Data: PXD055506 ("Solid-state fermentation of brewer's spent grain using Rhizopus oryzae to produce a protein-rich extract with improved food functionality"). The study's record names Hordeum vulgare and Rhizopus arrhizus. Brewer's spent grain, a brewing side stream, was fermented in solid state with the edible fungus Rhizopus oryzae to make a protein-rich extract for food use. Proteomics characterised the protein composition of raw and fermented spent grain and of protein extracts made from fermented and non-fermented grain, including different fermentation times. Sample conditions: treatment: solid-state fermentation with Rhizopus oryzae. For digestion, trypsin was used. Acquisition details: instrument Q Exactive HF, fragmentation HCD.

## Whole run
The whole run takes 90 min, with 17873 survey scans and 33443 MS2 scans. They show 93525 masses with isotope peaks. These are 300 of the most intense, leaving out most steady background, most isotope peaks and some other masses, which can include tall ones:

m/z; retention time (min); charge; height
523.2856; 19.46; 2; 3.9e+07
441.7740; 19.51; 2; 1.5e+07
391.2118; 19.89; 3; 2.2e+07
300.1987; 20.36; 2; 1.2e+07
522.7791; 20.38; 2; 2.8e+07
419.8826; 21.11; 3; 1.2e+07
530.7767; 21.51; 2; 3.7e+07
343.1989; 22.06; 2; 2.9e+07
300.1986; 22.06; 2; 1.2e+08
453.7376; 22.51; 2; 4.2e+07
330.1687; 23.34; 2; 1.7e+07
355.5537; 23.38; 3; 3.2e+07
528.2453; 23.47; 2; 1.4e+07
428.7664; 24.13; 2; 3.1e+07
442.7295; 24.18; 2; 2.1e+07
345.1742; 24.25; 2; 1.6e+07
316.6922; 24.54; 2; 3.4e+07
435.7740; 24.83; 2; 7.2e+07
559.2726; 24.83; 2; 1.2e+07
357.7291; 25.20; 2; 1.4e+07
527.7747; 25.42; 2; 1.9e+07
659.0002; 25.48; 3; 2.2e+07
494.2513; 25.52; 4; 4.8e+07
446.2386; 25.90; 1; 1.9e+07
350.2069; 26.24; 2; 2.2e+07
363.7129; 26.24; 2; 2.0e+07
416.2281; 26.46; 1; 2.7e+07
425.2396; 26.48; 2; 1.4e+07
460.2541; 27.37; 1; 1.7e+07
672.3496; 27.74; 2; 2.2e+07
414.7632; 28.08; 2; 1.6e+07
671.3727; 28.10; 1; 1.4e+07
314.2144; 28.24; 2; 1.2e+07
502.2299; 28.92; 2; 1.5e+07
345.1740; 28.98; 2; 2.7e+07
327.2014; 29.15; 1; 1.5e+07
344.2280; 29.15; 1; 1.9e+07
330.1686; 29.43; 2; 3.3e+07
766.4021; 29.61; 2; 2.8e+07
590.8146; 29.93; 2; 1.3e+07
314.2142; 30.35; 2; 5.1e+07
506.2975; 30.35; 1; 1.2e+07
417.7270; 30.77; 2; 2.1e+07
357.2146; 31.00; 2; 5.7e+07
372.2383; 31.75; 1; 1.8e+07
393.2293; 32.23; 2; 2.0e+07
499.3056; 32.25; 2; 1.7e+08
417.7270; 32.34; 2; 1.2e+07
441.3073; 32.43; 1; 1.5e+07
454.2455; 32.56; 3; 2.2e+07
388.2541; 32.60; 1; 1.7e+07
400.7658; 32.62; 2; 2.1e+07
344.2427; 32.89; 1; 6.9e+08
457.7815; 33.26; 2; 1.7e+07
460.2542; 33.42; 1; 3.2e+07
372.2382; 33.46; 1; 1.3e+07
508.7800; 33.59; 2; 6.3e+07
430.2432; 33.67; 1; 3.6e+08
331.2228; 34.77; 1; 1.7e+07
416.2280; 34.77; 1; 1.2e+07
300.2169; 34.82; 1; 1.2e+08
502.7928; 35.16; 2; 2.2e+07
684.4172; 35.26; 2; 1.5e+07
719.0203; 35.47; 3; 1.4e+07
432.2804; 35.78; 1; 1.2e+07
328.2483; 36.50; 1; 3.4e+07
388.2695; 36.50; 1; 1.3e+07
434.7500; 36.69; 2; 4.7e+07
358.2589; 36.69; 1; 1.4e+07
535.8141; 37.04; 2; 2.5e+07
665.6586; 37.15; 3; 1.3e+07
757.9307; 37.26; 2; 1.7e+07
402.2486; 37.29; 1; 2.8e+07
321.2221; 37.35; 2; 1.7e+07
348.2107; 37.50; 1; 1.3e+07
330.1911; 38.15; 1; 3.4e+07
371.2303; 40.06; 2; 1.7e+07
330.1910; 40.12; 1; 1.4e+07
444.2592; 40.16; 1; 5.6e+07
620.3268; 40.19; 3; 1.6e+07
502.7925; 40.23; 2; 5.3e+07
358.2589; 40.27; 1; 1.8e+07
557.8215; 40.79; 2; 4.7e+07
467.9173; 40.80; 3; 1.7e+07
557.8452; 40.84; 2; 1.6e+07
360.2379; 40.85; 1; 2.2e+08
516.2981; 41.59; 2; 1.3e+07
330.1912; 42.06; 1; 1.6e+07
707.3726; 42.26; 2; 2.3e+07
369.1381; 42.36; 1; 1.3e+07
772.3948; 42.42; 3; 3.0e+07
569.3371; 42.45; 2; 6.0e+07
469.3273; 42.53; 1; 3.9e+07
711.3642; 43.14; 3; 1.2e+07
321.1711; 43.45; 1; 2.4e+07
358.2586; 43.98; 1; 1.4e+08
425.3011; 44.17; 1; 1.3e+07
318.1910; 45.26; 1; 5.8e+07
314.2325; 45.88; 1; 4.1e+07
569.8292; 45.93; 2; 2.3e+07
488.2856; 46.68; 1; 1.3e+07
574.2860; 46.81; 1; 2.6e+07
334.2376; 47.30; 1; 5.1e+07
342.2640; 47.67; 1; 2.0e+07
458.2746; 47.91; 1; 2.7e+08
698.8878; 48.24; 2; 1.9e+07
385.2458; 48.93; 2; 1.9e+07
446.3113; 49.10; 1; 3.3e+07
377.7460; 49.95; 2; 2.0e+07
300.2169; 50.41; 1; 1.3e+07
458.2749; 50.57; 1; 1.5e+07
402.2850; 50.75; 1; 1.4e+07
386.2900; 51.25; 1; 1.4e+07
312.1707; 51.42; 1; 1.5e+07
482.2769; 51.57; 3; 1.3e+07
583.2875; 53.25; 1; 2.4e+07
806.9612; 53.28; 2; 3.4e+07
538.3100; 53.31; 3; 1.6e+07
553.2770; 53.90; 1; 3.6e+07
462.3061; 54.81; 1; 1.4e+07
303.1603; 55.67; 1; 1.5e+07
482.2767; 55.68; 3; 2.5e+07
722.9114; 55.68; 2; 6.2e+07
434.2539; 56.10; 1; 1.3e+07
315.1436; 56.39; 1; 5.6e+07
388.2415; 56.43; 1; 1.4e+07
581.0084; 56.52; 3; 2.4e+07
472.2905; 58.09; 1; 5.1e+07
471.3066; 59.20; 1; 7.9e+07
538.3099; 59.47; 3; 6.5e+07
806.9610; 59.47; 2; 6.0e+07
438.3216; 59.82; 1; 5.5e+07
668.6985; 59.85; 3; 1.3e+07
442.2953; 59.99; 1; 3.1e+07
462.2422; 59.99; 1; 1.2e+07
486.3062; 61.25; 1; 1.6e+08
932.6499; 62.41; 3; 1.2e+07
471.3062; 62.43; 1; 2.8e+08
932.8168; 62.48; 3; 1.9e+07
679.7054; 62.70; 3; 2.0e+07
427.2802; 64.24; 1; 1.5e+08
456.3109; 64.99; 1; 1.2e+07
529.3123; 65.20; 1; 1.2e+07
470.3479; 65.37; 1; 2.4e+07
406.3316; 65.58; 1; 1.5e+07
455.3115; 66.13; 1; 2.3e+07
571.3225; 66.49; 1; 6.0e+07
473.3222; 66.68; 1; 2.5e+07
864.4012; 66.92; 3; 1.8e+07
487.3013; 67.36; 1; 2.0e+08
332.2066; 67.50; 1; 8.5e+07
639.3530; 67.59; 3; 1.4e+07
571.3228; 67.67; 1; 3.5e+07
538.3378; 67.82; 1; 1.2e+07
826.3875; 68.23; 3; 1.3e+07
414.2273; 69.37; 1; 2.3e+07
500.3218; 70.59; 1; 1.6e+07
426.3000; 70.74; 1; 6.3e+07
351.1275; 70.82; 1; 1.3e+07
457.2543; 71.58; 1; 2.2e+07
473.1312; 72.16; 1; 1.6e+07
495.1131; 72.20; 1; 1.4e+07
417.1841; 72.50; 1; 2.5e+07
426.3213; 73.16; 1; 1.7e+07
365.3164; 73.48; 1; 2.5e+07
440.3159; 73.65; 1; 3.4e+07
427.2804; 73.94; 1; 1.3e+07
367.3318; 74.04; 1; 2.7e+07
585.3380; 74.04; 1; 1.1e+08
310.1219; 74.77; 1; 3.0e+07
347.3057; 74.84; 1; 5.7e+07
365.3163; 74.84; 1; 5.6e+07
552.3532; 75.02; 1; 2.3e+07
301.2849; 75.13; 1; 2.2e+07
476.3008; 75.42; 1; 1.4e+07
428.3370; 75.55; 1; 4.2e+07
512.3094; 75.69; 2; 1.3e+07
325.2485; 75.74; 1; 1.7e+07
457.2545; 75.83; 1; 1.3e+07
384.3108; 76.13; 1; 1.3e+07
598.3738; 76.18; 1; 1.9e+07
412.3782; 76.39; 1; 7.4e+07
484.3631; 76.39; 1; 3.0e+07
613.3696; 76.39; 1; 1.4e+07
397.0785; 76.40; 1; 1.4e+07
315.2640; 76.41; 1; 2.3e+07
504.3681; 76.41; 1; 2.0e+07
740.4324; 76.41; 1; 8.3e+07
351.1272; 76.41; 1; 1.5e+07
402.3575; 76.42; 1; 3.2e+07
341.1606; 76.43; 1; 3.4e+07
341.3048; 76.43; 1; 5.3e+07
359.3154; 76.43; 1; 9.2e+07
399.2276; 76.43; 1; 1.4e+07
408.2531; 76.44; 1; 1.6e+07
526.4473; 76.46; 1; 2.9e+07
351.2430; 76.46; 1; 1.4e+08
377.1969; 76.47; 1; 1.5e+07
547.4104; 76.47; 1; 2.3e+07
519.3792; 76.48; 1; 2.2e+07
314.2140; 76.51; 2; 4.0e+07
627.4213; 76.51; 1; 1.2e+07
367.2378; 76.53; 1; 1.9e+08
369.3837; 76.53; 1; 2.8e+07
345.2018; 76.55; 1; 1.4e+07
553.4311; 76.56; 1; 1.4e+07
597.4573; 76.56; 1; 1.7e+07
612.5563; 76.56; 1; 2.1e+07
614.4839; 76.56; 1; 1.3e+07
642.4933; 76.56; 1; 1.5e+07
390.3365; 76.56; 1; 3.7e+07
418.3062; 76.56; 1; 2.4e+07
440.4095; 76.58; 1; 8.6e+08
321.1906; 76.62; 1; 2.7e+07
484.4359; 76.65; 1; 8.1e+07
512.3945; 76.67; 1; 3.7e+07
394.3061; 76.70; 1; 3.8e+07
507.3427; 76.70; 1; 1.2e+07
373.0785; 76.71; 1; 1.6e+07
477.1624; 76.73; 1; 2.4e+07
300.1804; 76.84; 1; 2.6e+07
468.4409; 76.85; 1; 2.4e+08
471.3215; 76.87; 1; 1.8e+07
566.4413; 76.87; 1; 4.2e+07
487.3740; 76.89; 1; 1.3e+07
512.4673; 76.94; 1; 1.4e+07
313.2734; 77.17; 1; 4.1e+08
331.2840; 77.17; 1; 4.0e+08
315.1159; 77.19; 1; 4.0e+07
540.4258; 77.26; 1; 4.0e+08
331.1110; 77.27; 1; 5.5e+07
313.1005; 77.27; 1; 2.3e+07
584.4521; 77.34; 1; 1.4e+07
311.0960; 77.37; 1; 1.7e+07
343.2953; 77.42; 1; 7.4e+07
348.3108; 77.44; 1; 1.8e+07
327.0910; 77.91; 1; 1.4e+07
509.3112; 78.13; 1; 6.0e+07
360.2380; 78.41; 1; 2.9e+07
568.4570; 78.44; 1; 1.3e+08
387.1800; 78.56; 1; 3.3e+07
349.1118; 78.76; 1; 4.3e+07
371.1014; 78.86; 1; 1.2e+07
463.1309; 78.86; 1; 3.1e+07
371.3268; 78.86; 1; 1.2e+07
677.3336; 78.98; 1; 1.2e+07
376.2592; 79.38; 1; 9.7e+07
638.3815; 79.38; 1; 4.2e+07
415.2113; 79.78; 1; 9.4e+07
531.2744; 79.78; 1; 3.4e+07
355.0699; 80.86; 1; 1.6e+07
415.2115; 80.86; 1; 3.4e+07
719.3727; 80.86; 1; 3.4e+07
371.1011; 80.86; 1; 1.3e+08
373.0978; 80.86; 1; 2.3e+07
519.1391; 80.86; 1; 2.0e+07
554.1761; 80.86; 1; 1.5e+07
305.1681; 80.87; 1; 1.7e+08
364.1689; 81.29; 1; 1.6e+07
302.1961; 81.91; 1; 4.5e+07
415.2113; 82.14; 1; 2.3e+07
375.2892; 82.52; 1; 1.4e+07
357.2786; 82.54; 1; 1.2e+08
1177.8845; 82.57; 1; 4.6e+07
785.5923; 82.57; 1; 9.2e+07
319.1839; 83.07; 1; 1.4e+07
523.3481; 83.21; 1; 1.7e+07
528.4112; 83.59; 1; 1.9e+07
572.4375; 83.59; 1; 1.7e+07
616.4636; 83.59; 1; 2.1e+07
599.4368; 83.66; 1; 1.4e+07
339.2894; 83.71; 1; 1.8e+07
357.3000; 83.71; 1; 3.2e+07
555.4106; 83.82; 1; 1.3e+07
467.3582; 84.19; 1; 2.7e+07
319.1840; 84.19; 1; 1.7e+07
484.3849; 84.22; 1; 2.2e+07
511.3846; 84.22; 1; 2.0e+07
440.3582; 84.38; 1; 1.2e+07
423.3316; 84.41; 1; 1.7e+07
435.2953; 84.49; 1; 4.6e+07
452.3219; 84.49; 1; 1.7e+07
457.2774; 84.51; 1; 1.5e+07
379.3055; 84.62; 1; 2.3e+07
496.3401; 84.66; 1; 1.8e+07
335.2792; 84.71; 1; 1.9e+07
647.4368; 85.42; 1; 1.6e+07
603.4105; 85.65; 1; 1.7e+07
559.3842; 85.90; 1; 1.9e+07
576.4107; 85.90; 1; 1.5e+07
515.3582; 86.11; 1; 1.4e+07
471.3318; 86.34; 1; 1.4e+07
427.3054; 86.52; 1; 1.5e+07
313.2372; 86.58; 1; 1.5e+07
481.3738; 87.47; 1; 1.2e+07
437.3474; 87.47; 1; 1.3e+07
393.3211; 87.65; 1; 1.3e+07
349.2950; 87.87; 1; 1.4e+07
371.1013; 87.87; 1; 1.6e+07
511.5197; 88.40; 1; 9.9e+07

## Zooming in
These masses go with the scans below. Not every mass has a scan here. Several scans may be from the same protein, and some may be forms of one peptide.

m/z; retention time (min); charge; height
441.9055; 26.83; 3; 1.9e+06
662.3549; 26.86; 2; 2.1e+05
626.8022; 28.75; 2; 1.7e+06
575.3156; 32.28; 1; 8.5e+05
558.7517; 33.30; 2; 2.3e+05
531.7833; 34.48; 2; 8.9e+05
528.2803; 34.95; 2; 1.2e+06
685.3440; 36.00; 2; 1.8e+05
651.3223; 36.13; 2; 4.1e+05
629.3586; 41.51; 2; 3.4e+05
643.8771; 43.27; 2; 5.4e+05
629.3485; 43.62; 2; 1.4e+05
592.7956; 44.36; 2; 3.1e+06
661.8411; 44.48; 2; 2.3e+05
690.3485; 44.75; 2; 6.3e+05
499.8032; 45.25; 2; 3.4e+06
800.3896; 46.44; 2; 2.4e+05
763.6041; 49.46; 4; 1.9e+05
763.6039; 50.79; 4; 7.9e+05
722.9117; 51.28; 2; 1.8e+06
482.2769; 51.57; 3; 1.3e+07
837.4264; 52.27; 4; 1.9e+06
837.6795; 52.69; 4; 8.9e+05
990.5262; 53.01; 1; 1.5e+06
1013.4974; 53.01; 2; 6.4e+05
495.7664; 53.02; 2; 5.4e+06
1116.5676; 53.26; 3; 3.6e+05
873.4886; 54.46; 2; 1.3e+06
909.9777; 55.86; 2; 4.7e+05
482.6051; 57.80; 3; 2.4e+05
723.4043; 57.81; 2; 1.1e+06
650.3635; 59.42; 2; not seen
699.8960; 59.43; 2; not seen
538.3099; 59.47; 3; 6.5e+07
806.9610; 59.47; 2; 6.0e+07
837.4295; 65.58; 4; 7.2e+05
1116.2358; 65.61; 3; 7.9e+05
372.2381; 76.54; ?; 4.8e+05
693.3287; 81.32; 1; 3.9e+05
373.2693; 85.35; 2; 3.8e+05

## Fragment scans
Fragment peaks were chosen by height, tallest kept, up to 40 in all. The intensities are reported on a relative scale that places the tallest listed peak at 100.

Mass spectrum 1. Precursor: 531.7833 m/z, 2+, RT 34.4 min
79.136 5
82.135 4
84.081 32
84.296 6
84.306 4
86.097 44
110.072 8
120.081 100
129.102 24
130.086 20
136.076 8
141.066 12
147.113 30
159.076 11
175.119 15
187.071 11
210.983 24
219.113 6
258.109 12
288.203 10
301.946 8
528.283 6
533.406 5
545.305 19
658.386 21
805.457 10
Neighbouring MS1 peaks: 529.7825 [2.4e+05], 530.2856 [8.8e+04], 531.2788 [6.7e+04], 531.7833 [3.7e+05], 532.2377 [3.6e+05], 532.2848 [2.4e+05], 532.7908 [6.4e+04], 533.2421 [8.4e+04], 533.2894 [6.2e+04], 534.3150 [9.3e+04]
Proposed sequence: ADAFLQEIR - highly likely
Source protein: Isocitrate lyase (G6F51_004119, A0A9P7CDR4, Rhizopus oryzae)
Identified fragments: 120.081 [imm F], 86.097 [imm L/I], 658.386 [y5], 545.305 [y4], 175.119 [y1], 258.109 [b3], 159.076 [a2], 187.071 [b2], 805.457 [y6], 288.203 [y2], 219.113 [internal AF], 528.283 [y4-17]

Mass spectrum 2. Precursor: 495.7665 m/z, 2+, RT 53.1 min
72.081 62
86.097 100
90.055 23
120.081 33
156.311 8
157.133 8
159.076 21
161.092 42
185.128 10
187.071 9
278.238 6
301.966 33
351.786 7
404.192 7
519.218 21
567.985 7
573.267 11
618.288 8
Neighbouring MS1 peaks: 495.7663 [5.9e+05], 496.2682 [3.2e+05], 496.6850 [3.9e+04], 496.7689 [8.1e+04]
Proposed sequence: DAFNAVVLAA - almost certain
Source protein: Hydrophobic surface binding protein (G6F51_010688, A0A9P7C604, Rhizopus oryzae)
Identified fragments: 86.097 [imm L/I], 72.081 [imm V], 161.092 [y2], 120.081 [imm F], 90.055 [y1], 519.218 [b5], 159.076 [a2], 185.128 [internal LA], 187.071 [b2], 618.288 [b6], 157.133 [internal LA-28], 404.192 [internal AFNA]

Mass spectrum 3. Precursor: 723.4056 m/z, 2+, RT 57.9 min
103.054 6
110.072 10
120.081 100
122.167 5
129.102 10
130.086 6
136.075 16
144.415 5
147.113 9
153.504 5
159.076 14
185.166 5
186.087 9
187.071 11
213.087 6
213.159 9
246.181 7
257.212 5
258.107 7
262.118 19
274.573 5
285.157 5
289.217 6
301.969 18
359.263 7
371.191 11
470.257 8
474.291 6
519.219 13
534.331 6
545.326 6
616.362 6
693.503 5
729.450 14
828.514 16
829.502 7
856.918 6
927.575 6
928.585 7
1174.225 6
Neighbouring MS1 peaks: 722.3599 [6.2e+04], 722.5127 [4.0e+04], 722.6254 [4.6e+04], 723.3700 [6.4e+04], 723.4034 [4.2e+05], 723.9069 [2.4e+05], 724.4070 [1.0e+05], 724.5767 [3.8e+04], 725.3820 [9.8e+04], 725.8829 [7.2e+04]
Compared with scan 2, this peptide measures about 455.28 Da heavier. Recurring here: that scan's b2 and b5. Moved by the same mass: scan 2's y1 to 545.326 (y5 here), y2 to 616.362 (y6 here).
Proposed sequence: DAFNAVVLAAN[Deamidated]IVK - almost certain
Source protein: Hydrophobic surface binding protein (G6F51_010688, A0A9P7C604, Rhizopus oryzae)
Identified fragments: 120.081 [imm F], 262.118 [internal FN], 828.514 [y8], 159.076 [a2], 729.450 [y7], 519.219 [b5], 187.071 [b2], 371.191 [internal LAAN[Deamidated]], 129.102 [y1-18], 186.087 [internal NA], 147.113 [y1], 213.159 [internal VL], 246.181 [y2], 258.107 [internal AAN[Deamidated]], 359.263 [y3], 474.291 [y4], 545.326 [y5], 130.086 [y1-17], 616.362 [y6], 927.575 [y9], 285.157 [internal NAV], 185.166 [internal VL-28]

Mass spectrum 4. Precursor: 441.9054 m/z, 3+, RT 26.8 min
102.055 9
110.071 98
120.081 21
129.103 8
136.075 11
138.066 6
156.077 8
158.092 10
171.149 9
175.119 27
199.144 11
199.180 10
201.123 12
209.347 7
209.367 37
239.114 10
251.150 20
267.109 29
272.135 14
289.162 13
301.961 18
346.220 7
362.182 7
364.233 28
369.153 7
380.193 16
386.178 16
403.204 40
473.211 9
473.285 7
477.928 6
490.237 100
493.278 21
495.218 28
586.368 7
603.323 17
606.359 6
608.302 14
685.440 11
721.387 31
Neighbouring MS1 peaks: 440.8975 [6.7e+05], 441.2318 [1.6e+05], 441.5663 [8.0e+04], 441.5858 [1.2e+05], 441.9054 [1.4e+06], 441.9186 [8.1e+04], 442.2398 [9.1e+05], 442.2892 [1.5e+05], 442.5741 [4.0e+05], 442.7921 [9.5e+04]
Proposed sequence: LLHELDLSNNR - highly likely
Source protein: Cell wall hydroxyproline-rich glycoprotein (LOC123442972, A0A8I7B4Y6, Hordeum vulgare)
Identified fragments: 490.237 [y4], 110.071 [imm H], 403.204 [y3], 721.387 [b6], 267.109 [internal HE], 364.233 [b3], 495.218 [internal HELD], 175.119 [y1], 493.278 [b4], 251.150 [internal LH], 603.323 [y5], 380.193 [internal LHE], 386.178 [y3-17], 272.135 [y2-17], 289.162 [y2], 201.123 [internal LS], 158.092 [y1-17], 199.180 [a2], 239.114 [internal HE-28], 473.211 [y4-17], 102.055 [imm E], 362.182 [internal LHE-18], 346.220 [b3-18], 606.359 [b5]

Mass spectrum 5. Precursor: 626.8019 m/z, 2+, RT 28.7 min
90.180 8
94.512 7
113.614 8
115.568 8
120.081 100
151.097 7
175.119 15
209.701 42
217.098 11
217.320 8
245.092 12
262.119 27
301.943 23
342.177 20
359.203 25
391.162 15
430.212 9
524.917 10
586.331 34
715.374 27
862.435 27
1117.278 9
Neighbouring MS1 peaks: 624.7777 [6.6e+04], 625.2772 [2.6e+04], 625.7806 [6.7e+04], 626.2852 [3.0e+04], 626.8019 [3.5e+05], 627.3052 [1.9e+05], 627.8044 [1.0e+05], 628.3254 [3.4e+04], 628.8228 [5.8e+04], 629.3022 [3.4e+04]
Proposed sequence: FNEFEGAVPSR - almost certain
Source protein: Cell wall hydroxyproline-rich glycoprotein (LOC123442972, A0A8I7B4Y6, Hordeum vulgare)
Identified fragments: 120.081 [imm F], 586.331 [y6], 862.435 [y8], 262.119 [b2], 715.374 [y7], 359.203 [y3], 342.177 [y3-17], 391.162 [b3], 175.119 [y1], 245.092 [b2-17]

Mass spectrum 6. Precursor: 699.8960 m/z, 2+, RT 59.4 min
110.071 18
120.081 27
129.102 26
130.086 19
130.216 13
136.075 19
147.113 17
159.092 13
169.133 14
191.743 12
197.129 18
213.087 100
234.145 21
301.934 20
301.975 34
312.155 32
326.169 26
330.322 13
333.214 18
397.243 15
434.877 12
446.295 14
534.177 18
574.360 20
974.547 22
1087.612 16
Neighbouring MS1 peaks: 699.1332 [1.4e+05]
Proposed sequence: VPDIESALGAIVSK - almost certain
Source protein: Hydrophobic surface binding protein (G6F51_010688, A0A9P7C604, Rhizopus oryzae)
Identified fragments: 312.155 [b3], 129.102 [y1-18], 326.169 [internal PDI], 974.547 [y10], 234.145 [y2], 574.360 [y6], 130.086 [y1-17], 197.129 [b2], 333.214 [y3], 147.113 [y1], 446.295 [y4], 169.133 [a2]

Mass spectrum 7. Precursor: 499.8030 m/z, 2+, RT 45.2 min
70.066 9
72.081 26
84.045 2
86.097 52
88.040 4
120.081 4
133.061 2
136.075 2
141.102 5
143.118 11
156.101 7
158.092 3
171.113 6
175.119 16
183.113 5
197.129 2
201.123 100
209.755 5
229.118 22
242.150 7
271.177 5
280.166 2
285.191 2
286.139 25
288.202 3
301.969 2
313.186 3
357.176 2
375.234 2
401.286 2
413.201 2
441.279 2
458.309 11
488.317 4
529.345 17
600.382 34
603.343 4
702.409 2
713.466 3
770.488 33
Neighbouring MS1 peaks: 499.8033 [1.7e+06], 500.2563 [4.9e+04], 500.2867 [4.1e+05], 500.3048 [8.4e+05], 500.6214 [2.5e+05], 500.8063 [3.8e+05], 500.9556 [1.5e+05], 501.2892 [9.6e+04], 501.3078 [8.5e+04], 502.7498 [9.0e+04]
Proposed sequence: DIGLAAGLLR - almost certain
Source protein: Peroxidase (LOC123409810, F2EEV5, Hordeum vulgare)
Identified fragments: 201.123 [a2], 86.097 [imm L/I], 600.382 [y6], 770.488 [y8], 286.139 [b3], 229.118 [b2], 529.345 [y5], 175.119 [y1], 458.309 [y4], 143.118 [internal IG-28], 242.150 [internal GLA], 171.113 [internal IG], 271.177 [y2-17], 88.040 [a1], 713.466 [y7], 313.186 [internal GLAA], 288.202 [y2], 158.092 [y1-17], 441.279 [y4-17], 401.286 [y3]

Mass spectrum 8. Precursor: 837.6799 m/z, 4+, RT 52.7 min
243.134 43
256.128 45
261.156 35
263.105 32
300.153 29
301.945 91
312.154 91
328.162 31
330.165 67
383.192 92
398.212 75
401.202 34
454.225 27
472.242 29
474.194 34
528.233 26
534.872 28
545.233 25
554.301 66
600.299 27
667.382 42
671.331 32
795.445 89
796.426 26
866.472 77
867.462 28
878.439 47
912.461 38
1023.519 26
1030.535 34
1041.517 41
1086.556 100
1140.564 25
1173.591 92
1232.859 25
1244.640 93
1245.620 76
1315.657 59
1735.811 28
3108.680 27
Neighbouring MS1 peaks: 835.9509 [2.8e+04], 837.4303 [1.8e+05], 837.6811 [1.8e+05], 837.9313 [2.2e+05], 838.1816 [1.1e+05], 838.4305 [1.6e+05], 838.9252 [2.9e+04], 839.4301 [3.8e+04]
Proposed sequence: DLTAAQAQIEVVTTAVN[Deamidated]GFTAASGYAGALGVHNK at M+1 - highly likely
Source protein: Hydrophobic surface binding protein (G6F51_010688, A0A9P7C604, Rhizopus oryzae)
Identified fragments: 1086.556 [y11], 1244.640 [y13], 383.192 [b4-18], 1173.591 [y12], 312.154 [b3-18], 795.445 [y8], 866.472 [y9], 398.212 [y3], 330.165 [b3], 554.301 [y5], 1315.657 [y14], 243.134 [internal IE], 667.382 [y6], 1041.517 [b10], 912.461 [b9], 261.156 [y2], 401.202 [b4], 671.331 [b7], 472.242 [b5], 1735.811 [y18], 454.225 [b5-18], 600.299 [b6], 1023.519 [b10-18], 1140.564 [b11]

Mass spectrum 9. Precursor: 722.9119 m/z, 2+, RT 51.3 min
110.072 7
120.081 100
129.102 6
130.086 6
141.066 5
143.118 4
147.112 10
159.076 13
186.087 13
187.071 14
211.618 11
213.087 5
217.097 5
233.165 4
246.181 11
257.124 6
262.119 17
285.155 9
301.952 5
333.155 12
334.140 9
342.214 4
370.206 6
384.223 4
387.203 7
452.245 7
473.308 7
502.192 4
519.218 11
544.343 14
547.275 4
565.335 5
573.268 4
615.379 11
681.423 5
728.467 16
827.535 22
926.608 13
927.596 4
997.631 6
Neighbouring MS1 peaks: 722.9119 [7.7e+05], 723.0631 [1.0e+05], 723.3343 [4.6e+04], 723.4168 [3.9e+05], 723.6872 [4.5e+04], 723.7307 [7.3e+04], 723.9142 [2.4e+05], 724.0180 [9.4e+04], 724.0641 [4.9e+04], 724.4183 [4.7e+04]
Against scan 3, the neutral mass is about 0.99 Da lighter. Shared peaks include that scan's b2, b5, y1 and y2. Shifted by that mass: that scan's y4 to 473.308, y5 to 544.343, y6 to 615.379, y7 to 728.467, y8 to 827.535.
Proposed sequence: DAFNAVVLAANIVK - almost certain
Source protein: Hydrophobic surface binding protein (G6F51_010688, A0A9P7C604, Rhizopus oryzae)
Identified fragments: 120.081 [imm F], 827.535 [y8], 262.119 [internal FN], 728.467 [y7], 544.343 [y5], 187.071 [b2], 159.076 [a2], 926.608 [y9], 186.087 [internal NA], 333.155 [internal AFN], 246.181 [y2], 519.218 [b5], 615.379 [y6], 147.112 [y1], 334.140 [b3], 285.155 [internal NAV], 473.308 [y4], 370.206 [internal LAAN], 257.124 [internal AAN], 129.102 [y1-18], 130.086 [y1-17], 997.631 [y10], 502.192 [b5-17], 384.223 [internal NAVV]

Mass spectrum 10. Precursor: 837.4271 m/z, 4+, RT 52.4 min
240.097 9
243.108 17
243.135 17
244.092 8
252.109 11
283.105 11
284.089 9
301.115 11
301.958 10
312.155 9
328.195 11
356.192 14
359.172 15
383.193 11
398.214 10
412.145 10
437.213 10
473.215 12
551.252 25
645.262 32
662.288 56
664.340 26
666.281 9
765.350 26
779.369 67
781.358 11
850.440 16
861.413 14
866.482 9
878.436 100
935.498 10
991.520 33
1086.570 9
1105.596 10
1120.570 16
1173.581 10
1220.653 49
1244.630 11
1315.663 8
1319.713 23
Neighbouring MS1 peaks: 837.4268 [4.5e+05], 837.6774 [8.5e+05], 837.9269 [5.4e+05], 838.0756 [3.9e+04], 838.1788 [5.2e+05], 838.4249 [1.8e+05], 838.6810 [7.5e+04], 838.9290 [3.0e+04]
Proposed sequence: DLTAAQAQIEVVTTAVN[Deamidated]GFTAASGYAGALGVHNK - about even
Source protein: Hydrophobic surface binding protein (G6F51_010688, A0A9P7C604, Rhizopus oryzae), if the peptide is right
Identified fragments: 1244.630 [y13], 383.193 [b4-18], 398.214 [y3], 1173.581 [y12], 1086.570 [y11], 312.155 [b3-18], 866.482 [y9], 1315.663 [y14]

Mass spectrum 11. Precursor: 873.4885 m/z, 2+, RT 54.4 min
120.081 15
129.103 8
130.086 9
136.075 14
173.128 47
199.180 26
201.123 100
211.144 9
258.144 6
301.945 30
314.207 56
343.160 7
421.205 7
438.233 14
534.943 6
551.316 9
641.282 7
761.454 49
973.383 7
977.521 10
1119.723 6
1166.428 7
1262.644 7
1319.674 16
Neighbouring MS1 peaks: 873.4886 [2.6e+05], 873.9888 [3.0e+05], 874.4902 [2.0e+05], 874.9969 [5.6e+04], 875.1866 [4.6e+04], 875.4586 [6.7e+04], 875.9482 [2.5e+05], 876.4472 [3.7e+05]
Proposed sequence: SLLIGN[Deamidated]GLTDPLIQYK - highly likely
Source protein: Carboxypeptidase (G6F51_002297, A0A9P7CF63, Rhizopus oryzae)
Identified fragments: 201.123 [b2], 314.207 [b3], 761.454 [y6], 173.128 [a2], 1319.674 [y12], 136.075 [imm Y], 438.233 [y3], 977.521 [y8], 551.316 [y4], 130.086 [y1-17], 211.144 [internal PL], 129.103 [y1-18], 1262.644 [y11], 343.160 [internal IGN[Deamidated]G], 421.205 [y3-17]

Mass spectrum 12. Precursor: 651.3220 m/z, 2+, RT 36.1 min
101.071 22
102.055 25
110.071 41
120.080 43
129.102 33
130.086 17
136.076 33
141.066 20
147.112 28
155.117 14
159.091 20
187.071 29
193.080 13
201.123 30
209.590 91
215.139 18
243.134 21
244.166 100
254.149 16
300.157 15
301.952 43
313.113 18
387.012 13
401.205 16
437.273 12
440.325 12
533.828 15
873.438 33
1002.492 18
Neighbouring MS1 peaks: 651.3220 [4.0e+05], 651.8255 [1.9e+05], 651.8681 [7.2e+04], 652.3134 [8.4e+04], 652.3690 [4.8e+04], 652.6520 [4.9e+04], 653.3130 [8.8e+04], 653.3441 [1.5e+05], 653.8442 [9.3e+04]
Proposed sequence: ADIEWDQSLPK - almost certain
Source protein: Coth-domain-containing protein (G6F51_006345, A0A9P6YB69, Rhizopus oryzae)
Identified fragments: 244.166 [y2], 129.102 [y1-18], 873.438 [y7], 187.071 [b2], 147.112 [y1], 102.055 [imm E], 101.071 [imm Q], 159.091 [imm W], 1002.492 [y8], 130.086 [y1-17], 300.157 [b3]

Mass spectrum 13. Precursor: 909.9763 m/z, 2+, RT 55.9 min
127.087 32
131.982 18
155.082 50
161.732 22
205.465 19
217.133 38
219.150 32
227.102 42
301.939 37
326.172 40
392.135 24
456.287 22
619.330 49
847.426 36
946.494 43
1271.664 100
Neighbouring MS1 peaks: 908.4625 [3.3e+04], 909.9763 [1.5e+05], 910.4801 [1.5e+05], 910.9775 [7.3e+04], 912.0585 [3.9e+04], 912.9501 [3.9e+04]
Proposed sequence: FVGPFPEVVLDM[Dioxidation]PALR - about even
Source protein: Cell wall hydroxyproline-rich glycoprotein (LOC123442972, A0A8I7B4Y6, Hordeum vulgare), if the peptide is right
Identified fragments: 1271.664 [y11], 619.330 [y5], 946.494 [y8], 227.102 [internal PE], 847.426 [y7], 219.150 [a2], 456.287 [y4]

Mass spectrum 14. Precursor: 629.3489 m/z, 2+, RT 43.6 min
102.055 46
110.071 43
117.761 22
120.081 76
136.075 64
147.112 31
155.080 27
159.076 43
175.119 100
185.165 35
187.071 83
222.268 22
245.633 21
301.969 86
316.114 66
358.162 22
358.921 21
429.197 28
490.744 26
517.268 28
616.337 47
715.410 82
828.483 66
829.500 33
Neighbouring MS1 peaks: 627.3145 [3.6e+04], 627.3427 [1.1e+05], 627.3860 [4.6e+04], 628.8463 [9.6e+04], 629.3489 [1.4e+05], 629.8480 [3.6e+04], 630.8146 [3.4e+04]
Proposed sequence: ADELLVVLNDR at M+1 - almost certain
Source protein: Alpha-galactosidase (G6F51_003189, A0A9P6YIA8, Rhizopus oryzae)
Identified fragments: 175.119 [y1], 187.071 [b2], 715.410 [y6], 828.483 [y7], 316.114 [b3], 616.337 [y5], 102.055 [imm E], 159.076 [a2], 429.197 [b4], 517.268 [y4], 358.162 [internal DEL]

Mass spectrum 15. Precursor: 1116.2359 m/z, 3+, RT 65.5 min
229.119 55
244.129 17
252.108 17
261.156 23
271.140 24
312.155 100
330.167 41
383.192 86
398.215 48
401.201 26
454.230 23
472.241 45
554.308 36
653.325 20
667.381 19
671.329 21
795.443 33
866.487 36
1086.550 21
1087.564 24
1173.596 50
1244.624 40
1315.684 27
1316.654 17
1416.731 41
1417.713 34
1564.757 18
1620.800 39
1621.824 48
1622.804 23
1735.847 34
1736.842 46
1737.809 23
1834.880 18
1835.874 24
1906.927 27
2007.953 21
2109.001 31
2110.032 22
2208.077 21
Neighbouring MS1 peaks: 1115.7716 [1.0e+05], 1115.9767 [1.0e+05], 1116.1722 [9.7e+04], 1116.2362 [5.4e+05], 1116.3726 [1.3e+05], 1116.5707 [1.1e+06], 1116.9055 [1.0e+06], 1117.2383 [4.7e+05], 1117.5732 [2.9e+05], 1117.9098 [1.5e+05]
Proposed sequence: DLTAAQAQIEVVTTAVN[Deamidated]GFTAASGYAGALGVHNK - highly likely
Source protein: Hydrophobic surface binding protein (G6F51_010688, A0A9P7C604, Rhizopus oryzae)
Identified fragments: 312.155 [b3-18], 383.192 [b4-18], 229.119 [b2], 1173.596 [y12], 398.215 [y3], 1736.842 [y18 iso1], 472.241 [b5], 1416.731 [y15], 330.167 [b3], 1244.624 [y13], 1620.800 [y17], 554.308 [y5], 866.487 [y9], 1735.847 [y18], 795.443 [y8], 1315.684 [y14], 401.201 [b4], 1835.874 [y19 iso1], 271.140 [internal AAQ], 261.156 [y2], 454.230 [b5-18], 1086.550 [y11], 671.329 [b7], 653.325 [b7-18], 667.381 [y6], 1834.880 [y19], 252.108 [internal HN], 244.129 [y2-17]

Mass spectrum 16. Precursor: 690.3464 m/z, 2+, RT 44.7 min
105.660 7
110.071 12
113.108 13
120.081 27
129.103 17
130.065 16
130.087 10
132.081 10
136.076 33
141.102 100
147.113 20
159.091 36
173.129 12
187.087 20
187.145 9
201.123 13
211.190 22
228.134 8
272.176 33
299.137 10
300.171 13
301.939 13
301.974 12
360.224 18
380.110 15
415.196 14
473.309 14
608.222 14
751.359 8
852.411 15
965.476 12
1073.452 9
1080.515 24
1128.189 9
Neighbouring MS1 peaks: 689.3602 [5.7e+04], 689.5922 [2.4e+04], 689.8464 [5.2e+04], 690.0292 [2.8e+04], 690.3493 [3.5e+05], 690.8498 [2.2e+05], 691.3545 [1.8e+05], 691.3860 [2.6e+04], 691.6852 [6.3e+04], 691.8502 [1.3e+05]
Proposed sequence: IWDLTM[Dioxidation]DINVK - highly likely
Source protein: Cell division cycle protein 123 (G6F64_003024, A0A9P6XF15, Rhizopus oryzae)
Identified fragments: 159.091 [imm W], 272.176 [a2], 1080.515 [y9], 147.113 [y1], 360.224 [y3], 129.103 [y1-18], 380.110 [internal TM[Dioxidation]D], 852.411 [y7], 473.309 [y4], 415.196 [b3], 300.171 [b2], 130.087 [y1-17], 751.359 [y6]

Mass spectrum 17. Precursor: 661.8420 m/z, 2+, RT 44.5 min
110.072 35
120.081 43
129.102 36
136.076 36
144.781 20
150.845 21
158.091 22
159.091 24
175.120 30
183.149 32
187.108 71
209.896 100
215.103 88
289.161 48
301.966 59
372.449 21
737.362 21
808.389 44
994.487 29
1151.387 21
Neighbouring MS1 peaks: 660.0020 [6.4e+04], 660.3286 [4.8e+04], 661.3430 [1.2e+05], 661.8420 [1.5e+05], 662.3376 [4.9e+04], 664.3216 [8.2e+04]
Proposed sequence: DVISVAFSVDNR at M+1 - almost certain
Source protein: Predicted protein (LOC123449378, F2D6E2, Hordeum vulgare)
Identified fragments: 215.103 [b2], 187.108 [a2], 289.161 [y2], 808.389 [y7], 120.081 [imm F], 175.120 [y1], 994.487 [y9], 158.091 [y1-17], 737.362 [y6]

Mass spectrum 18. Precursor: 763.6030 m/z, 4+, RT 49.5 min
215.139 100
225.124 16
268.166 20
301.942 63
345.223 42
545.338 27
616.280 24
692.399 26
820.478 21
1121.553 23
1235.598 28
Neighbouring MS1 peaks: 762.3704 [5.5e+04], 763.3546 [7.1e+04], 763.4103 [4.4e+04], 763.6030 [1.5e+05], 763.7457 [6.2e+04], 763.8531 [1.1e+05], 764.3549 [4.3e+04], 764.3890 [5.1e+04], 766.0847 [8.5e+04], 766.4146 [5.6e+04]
Proposed sequence: EIASGYDHVSVDEFEHNWDQFSIVAR at M+1 - about even
Source protein: Peptide hydrolase (G6F64_005021, A0A9P7BT63, Rhizopus oryzae), if the peptide is right
Identified fragments: 215.139 [a2], 345.223 [y3], 1235.598 [y10], 545.338 [y5], 692.399 [y6], 1121.553 [y9], 820.478 [y7], 225.124 [b2-18]

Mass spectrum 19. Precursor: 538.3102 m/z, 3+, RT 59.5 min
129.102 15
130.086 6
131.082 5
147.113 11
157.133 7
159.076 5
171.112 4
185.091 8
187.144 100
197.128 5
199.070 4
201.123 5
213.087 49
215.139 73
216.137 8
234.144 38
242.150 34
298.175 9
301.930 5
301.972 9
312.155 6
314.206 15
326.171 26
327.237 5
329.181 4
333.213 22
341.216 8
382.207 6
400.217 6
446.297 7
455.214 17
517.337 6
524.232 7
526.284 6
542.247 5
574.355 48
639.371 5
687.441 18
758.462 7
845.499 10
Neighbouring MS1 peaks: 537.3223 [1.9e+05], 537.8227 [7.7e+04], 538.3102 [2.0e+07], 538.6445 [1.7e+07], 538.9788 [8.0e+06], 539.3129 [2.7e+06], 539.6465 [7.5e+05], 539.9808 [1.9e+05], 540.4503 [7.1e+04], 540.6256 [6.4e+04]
Against scan 6, this peptide measures about 214.13 Da heavier. The peaks in common include scan 6's y1, y2, y3, y4 and y6. Moved by the same mass: that scan's b3 to 526.284 (b5 here).
Proposed sequence: TLVPDIESALGAIVSK - almost certain
Source protein: Hydrophobic surface binding protein (G6F51_010688, A0A9P7C604, Rhizopus oryzae)
Identified fragments: 187.144 [a2], 215.139 [b2], 213.087 [internal PD], 574.355 [y6], 234.144 [y2], 242.150 [internal ALG], 326.171 [internal PDI], 333.213 [y3], 687.441 [y7], 455.214 [internal PDIE], 314.206 [b3], 129.102 [y1-18], 147.113 [y1], 216.137 [y2-18], 341.216 [internal GAIV], 185.091 [internal PD-28], 446.297 [y4], 130.086 [y1-17], 526.284 [b5], 517.337 [y5], 312.155 [internal VPD], 639.371 [b6], 159.076 [internal SA], 542.247 [internal PDIES], 197.128 [b2-18], 131.082 [internal SA-28], 171.112 [internal LG], 329.181 [internal SALG]

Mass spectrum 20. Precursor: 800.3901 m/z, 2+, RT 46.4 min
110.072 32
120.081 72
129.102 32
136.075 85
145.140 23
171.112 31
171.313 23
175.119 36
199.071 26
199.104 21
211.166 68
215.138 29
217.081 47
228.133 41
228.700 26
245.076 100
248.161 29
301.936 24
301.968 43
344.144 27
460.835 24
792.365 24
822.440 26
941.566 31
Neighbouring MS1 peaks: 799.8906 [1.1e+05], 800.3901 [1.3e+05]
Proposed sequence: DEVQAYAALQDFTK at M+1 - about even
Source protein: Coth-domain-containing protein (G6F51_006345, A0A9P6YB69, Rhizopus oryzae), if the peptide is right
Identified fragments: 245.076 [b2], 136.075 [imm Y], 120.081 [imm F], 217.081 [a2], 228.133 [internal VQ], 129.102 [y1-18], 248.161 [y2], 344.144 [b3], 822.440 [y7]

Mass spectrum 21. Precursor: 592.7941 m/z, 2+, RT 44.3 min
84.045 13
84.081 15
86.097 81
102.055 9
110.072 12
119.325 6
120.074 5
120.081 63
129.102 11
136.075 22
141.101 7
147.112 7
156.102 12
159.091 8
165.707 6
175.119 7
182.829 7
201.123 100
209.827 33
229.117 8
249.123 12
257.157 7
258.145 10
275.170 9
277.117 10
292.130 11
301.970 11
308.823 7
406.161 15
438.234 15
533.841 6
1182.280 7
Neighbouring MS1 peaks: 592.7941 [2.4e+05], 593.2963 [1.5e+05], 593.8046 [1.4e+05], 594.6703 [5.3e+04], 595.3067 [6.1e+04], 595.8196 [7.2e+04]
Proposed sequence: none found

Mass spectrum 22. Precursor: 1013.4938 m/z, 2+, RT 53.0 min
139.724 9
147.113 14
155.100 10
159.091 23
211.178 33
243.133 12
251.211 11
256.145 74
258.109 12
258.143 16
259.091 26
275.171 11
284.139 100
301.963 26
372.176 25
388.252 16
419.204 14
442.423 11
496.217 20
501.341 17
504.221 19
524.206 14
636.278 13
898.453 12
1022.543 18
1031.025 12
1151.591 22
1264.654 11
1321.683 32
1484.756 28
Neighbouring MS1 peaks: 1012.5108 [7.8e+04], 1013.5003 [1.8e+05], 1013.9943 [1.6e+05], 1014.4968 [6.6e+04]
Proposed sequence: EEPWYGIEQEYTLLQK - almost certain
Source protein: Glutamine synthetase (Q06378, Hordeum vulgare)
Identified fragments: 1321.683 [y11], 1484.756 [y12], 259.091 [b2], 159.091 [imm W], 1151.591 [y9], 504.221 [internal PWYG], 1022.543 [y8], 501.341 [y4], 258.143 [y2-17], 388.252 [y3], 524.206 [b4-18], 147.113 [y1], 275.171 [y2], 1264.654 [y10]

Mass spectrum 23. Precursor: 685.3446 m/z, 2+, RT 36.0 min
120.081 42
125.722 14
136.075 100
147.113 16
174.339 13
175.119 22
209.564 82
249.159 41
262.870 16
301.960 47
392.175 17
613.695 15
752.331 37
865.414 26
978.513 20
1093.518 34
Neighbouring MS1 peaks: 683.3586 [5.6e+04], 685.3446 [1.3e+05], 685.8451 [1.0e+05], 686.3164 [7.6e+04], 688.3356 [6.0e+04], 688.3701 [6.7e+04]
Proposed sequence: YLDLIM[Dioxidation]NSNVR - highly likely
Source protein: Lysine--tRNA ligase (G6F51_008810, A0A9P6Y5I6, Rhizopus oryzae)
Identified fragments: 136.075 [imm Y], 249.159 [a2], 752.331 [y6], 1093.518 [y9], 865.414 [y7], 175.119 [y1], 978.513 [y8], 392.175 [b3]

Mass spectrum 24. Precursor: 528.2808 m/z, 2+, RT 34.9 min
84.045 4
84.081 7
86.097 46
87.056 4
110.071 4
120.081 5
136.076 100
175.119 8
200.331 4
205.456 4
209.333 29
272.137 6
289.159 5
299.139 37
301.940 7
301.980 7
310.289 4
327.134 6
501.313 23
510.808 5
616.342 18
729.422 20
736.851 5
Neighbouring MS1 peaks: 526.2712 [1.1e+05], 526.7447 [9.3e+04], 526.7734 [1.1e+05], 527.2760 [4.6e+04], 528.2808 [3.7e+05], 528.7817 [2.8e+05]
Proposed sequence: YYIDLVNR - almost certain
Source protein: Peroxidase (LOC123409810, F2EEV5, Hordeum vulgare)
Identified fragments: 136.076 [imm Y], 86.097 [imm L/I], 299.139 [a2], 501.313 [y4], 729.422 [y6], 616.342 [y5], 175.119 [y1], 327.134 [b2], 272.137 [y2-17], 289.159 [y2], 87.056 [imm N]

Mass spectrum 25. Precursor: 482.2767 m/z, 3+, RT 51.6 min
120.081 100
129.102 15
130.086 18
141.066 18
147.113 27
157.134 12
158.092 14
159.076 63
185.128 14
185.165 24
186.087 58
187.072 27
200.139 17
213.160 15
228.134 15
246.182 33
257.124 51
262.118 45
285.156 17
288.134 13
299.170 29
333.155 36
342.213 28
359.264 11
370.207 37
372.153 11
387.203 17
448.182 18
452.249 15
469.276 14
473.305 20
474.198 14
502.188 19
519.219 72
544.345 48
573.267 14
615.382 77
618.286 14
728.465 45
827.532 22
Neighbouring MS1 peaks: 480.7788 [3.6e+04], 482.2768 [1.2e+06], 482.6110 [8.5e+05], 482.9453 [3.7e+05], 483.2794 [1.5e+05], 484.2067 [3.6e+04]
The same neutral mass as scan 9, in a different charge state and at about the same time. The peaks in common include scan 9's b5, y1, y2, y4, y5, y6, y7 and y8.
Proposed sequence: DAFNAVVLAANIVK - almost certain
Source protein: Hydrophobic surface binding protein (G6F51_010688, A0A9P7C604, Rhizopus oryzae)
Identified fragments: 120.081 [imm F], 615.382 [y6], 519.219 [b5], 159.076 [a2], 186.087 [internal NA], 257.124 [internal AAN], 544.345 [y5], 262.118 [internal FN], 728.465 [y7], 370.207 [internal LAAN], 333.155 [internal AFN], 246.182 [y2], 299.170 [internal ANI], 147.113 [y1], 187.072 [b2], 185.165 [internal VL-28], 827.532 [y8], 473.305 [y4], 502.188 [b5-17], 448.182 [b4], 130.086 [y1-17], 200.139 [internal NI-28], 285.156 [internal NAV], 129.102 [y1-18], 228.134 [internal NI], 213.160 [internal VL], 618.286 [b6], 185.128 [internal LA], 158.092 [internal NA-28], 157.134 [internal LA-28], 359.264 [y3]

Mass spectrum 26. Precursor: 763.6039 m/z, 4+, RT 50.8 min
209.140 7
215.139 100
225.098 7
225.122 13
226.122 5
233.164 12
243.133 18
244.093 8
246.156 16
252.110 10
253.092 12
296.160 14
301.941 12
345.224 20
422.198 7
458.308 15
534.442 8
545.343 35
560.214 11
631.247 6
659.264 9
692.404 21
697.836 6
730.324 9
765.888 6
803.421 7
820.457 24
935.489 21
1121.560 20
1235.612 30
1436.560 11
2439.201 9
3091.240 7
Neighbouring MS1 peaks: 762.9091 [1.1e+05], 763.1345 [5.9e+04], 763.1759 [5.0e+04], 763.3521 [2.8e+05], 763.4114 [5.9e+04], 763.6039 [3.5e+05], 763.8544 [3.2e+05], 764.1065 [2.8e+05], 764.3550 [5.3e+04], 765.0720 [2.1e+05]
Proposed sequence: EIASGYDHVSVDEFEHNWDQFSIVAR at M+1 - highly likely
Source protein: Peptide hydrolase (G6F64_005021, A0A9P7BT63, Rhizopus oryzae)
Identified fragments: 215.139 [a2], 545.343 [y5], 1235.612 [y10], 820.457 [y7], 692.404 [y6], 935.489 [y8], 1121.560 [y9], 345.224 [y3], 243.133 [b2], 246.156 [y2], 458.308 [y4], 296.160 [b3-18], 225.122 [b2-18], 253.092 [internal DH], 252.110 [internal HN], 244.093 [internal DQ], 225.098 [internal DH-28]

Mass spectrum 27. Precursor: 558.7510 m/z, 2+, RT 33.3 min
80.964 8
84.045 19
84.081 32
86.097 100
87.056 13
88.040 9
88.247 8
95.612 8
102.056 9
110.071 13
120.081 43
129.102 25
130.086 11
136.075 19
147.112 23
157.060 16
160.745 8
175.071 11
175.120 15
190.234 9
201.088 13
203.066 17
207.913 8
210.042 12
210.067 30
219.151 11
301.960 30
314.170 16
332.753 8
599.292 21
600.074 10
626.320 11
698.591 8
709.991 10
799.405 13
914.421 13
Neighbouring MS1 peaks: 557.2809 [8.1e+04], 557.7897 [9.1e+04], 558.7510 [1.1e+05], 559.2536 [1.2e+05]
Proposed sequence: SDDSLFNYR - highly likely
Source protein: Coth-domain-containing protein (G6F51_006345, A0A9P6YB69, Rhizopus oryzae)
Identified fragments: 86.097 [imm L/I], 120.081 [imm F], 599.292 [y4], 136.075 [imm Y], 203.066 [b2], 175.120 [y1], 799.405 [y6], 87.056 [imm N], 914.421 [y7], 175.071 [a2], 88.040 [imm D]

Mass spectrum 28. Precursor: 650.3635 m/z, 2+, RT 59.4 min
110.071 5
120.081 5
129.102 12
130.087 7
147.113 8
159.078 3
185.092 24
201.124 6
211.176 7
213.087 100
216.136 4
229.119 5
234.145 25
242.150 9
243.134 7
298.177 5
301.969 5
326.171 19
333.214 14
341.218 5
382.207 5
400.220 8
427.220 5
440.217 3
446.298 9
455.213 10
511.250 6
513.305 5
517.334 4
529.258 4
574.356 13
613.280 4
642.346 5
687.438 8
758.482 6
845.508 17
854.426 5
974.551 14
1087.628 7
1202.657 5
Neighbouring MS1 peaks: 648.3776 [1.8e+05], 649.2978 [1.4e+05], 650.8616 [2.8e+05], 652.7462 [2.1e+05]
Against scan 6, the neutral mass is about 99.06 Da lighter. Shared peaks include that scan's y1, y2, y3, y4, y6 and y10. Shifted by that mass: scan 6's b3 to 213.087 (b2 here).
Proposed sequence: PDIESALGAIVSK - almost certain
Source protein: Hydrophobic surface binding protein (G6F51_010688, A0A9P7C604, Rhizopus oryzae)
Identified fragments: 213.087 [b2], 234.145 [y2], 185.092 [a2], 326.171 [b3], 845.508 [y9], 974.551 [y10], 333.214 [y3], 574.356 [y6], 129.102 [y1-18], 455.213 [b4], 242.150 [internal ALG], 446.298 [y4], 147.113 [y1], 687.438 [y7], 1087.628 [y11], 130.087 [y1-17], 243.134 [internal IE], 201.124 [internal DI-28], 758.482 [y8], 1202.657 [y12], 229.119 [internal DI], 854.426 [b9], 341.218 [internal GAIV], 298.177 [a3], 427.220 [a4], 613.280 [b6], 216.136 [y2-18], 517.334 [y5], 159.078 [internal SA]

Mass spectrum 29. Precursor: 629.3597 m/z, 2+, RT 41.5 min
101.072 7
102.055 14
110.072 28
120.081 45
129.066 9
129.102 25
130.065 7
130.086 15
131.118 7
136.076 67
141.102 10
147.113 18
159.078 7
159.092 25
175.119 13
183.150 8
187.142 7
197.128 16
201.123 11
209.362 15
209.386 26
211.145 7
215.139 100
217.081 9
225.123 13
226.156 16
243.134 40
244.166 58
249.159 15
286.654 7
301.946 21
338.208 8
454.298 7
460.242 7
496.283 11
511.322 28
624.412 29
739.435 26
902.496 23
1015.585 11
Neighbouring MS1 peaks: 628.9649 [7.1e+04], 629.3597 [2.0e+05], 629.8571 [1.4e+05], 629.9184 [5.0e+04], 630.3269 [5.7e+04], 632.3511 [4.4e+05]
Proposed sequence: EIIYDIGPLPK - almost certain
Source protein: Aldehyde dehydrogenase domain-containing protein (LOC123448360, A0A8I6WL98, Hordeum vulgare)
Identified fragments: 215.139 [a2], 136.076 [imm Y], 244.166 [y2], 243.134 [b2], 624.412 [y6], 511.322 [y5], 739.435 [y7], 129.102 [y1-18], 902.496 [y8], 147.113 [y1], 226.156 [y2-18], 130.086 [y1-17], 102.055 [a1], 225.123 [b2-18], 1015.585 [y9], 338.208 [b3-18], 183.150 [internal PL-28], 454.298 [y4], 211.145 [internal PL]

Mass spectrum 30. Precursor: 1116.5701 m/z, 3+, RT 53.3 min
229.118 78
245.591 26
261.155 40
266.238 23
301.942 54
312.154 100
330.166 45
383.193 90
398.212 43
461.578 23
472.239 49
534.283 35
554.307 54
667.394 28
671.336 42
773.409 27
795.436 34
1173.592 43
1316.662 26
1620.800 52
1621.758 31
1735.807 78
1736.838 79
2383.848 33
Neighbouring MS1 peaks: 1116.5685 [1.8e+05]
Proposed sequence: DLTAAQAQIEVVTTAVN[Deamidated]GFTAASGYAGALGVHNK at M+1 - highly likely
Source protein: Hydrophobic surface binding protein (G6F51_010688, A0A9P7C604, Rhizopus oryzae)
Identified fragments: 312.154 [b3-18], 383.193 [b4-18], 229.118 [b2], 1735.807 [y18], 554.307 [y5], 1620.800 [y17], 472.239 [b5], 330.166 [b3], 1173.592 [y12], 398.212 [y3], 671.336 [b7], 261.155 [y2], 795.436 [y8], 667.394 [y6], 773.409 [y16-18^2]

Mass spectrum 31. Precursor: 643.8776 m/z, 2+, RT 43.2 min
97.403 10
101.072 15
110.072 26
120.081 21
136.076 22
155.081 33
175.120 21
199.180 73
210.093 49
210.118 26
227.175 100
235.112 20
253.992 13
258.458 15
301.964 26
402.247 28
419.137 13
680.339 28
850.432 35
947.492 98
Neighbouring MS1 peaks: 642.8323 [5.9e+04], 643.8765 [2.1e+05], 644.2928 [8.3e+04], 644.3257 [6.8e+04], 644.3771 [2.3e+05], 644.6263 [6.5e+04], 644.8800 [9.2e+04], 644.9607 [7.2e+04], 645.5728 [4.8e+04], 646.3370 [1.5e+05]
Proposed sequence: ILIPGIYDQVR - almost certain
Source protein: Peptidase M20 dimerisation domain-containing protein (G6F64_006102, A0A9P7BRW2, Rhizopus oryzae)
Identified fragments: 227.175 [b2], 947.492 [y8], 199.180 [a2], 850.432 [y7], 155.081 [internal PG], 402.247 [y3], 680.339 [y5], 136.076 [imm Y], 175.120 [y1], 101.072 [imm Q]

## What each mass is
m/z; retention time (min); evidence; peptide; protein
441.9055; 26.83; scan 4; LLHELDLSNNR; Cell wall hydroxyproline-rich glycoprotein (A0A8I7B4Y6)
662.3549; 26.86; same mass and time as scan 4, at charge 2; LLHELDLSNNR; Cell wall hydroxyproline-rich glycoprotein (A0A8I7B4Y6)
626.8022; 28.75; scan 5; FNEFEGAVPSR; Cell wall hydroxyproline-rich glycoprotein (A0A8I7B4Y6)
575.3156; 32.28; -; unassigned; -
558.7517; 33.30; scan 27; SDDSLFNYR; Coth-domain-containing protein (A0A9P6YB69)
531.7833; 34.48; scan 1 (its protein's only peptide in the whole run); ADAFLQEIR; Isocitrate lyase (A0A9P7CDR4) (rests on one peptide)
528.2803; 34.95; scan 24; YYIDLVNR; Peroxidase (F2EEV5)
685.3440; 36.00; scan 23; YLDLIM[Dioxidation]NSNVR; Lysine--tRNA ligase (A0A9P6Y5I6)
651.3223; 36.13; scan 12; ADIEWDQSLPK; Coth-domain-containing protein (A0A9P6YB69)
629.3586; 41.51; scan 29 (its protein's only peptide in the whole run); EIIYDIGPLPK; Aldehyde dehydrogenase domain-containing protein (A0A8I6WL98) (rests on one peptide)
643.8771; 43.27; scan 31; ILIPGIYDQVR; Peptidase M20 dimerisation domain-containing protein (A0A9P7BRW2)
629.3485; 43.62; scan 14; ADELLVVLNDR at M+1; Alpha-galactosidase (A0A9P6YIA8)
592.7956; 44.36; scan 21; unassigned; -
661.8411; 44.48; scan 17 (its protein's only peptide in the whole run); DVISVAFSVDNR at M+1; Predicted protein (F2D6E2) (rests on one peptide)
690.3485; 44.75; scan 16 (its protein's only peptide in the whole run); IWDLTM[Dioxidation]DINVK; Cell division cycle protein 123 (A0A9P6XF15) (rests on one peptide)
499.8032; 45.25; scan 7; DIGLAAGLLR; Peroxidase (F2EEV5)
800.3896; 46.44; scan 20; DEVQAYAALQDFTK at M+1 (uncertain); Coth-domain-containing protein (A0A9P6YB69), if the peptide is right
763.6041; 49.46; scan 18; EIASGYDHVSVDEFEHNWDQFSIVAR at M+1 (uncertain); Peptide hydrolase (A0A9P7BT63), if the peptide is right
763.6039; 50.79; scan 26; EIASGYDHVSVDEFEHNWDQFSIVAR at M+1; Peptide hydrolase (A0A9P7BT63)
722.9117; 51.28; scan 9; DAFNAVVLAANIVK; Hydrophobic surface binding protein (A0A9P7C604)
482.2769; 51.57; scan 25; DAFNAVVLAANIVK; Hydrophobic surface binding protein (A0A9P7C604)
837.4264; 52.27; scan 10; DLTAAQAQIEVVTTAVN[Deamidated]GFTAASGYAGALGVHNK (uncertain); Hydrophobic surface binding protein (A0A9P7C604), if the peptide is right
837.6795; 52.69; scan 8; DLTAAQAQIEVVTTAVN[Deamidated]GFTAASGYAGALGVHNK at M+1; Hydrophobic surface binding protein (A0A9P7C604)
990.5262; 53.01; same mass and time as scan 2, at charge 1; DAFNAVVLAA; Hydrophobic surface binding protein (A0A9P7C604)
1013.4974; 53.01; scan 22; EEPWYGIEQEYTLLQK; Glutamine synthetase (Q06378)
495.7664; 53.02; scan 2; DAFNAVVLAA; Hydrophobic surface binding protein (A0A9P7C604)
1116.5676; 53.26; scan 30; DLTAAQAQIEVVTTAVN[Deamidated]GFTAASGYAGALGVHNK at M+1; Hydrophobic surface binding protein (A0A9P7C604)
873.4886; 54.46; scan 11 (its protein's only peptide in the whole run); SLLIGN[Deamidated]GLTDPLIQYK; Carboxypeptidase (A0A9P7CF63) (rests on one peptide)
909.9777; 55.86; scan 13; FVGPFPEVVLDM[Dioxidation]PALR (only a guess); Cell wall hydroxyproline-rich glycoprotein (A0A8I7B4Y6), if the peptide is right
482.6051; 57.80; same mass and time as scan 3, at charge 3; DAFNAVVLAAN[Deamidated]IVK; Hydrophobic surface binding protein (A0A9P7C604)
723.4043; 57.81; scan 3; DAFNAVVLAAN[Deamidated]IVK; Hydrophobic surface binding protein (A0A9P7C604)
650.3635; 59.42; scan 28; PDIESALGAIVSK; Hydrophobic surface binding protein (A0A9P7C604)
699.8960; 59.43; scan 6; VPDIESALGAIVSK; Hydrophobic surface binding protein (A0A9P7C604)
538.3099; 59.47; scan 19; TLVPDIESALGAIVSK; Hydrophobic surface binding protein (A0A9P7C604)
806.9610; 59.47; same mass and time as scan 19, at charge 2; TLVPDIESALGAIVSK; Hydrophobic surface binding protein (A0A9P7C604)
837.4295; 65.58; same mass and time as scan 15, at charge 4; DLTAAQAQIEVVTTAVN[Deamidated]GFTAASGYAGALGVHNK; Hydrophobic surface binding protein (A0A9P7C604)
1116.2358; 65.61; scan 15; DLTAAQAQIEVVTTAVN[Deamidated]GFTAASGYAGALGVHNK; Hydrophobic surface binding protein (A0A9P7C604)
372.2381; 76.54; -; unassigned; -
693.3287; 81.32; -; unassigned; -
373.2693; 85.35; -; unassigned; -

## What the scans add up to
- Scans 2, 3, 6, 8, 9, 15, 19, 25, 28 and 30: 6 peptides of Hydrophobic surface binding protein (G6F51_010688, A0A9P7C604, Rhizopus oryzae). These scans cover residues 36-69, 105-120 and 122-135 of its 184 residues. Scan 10 may belong here too.
- Scans 4 and 5: 2 peptides of Cell wall hydroxyproline-rich glycoprotein (LOC123442972, A0A8I7B4Y6, Hordeum vulgare). These scans cover residues 142-152 and 174-184 of its 563 residues. Scan 13 may belong here too.
- Scans 7 and 24: 2 peptides of Peroxidase (LOC123409810, F2EEV5, Hordeum vulgare). These scans cover residues 64-73 and 264-271 of its 359 residues.
- Scans 12 and 27: 2 peptides of Coth-domain-containing protein (G6F51_006345, A0A9P6YB69, Rhizopus oryzae). These scans cover residues 204-212 and 481-491 of its 547 residues. Scan 20 may belong here too.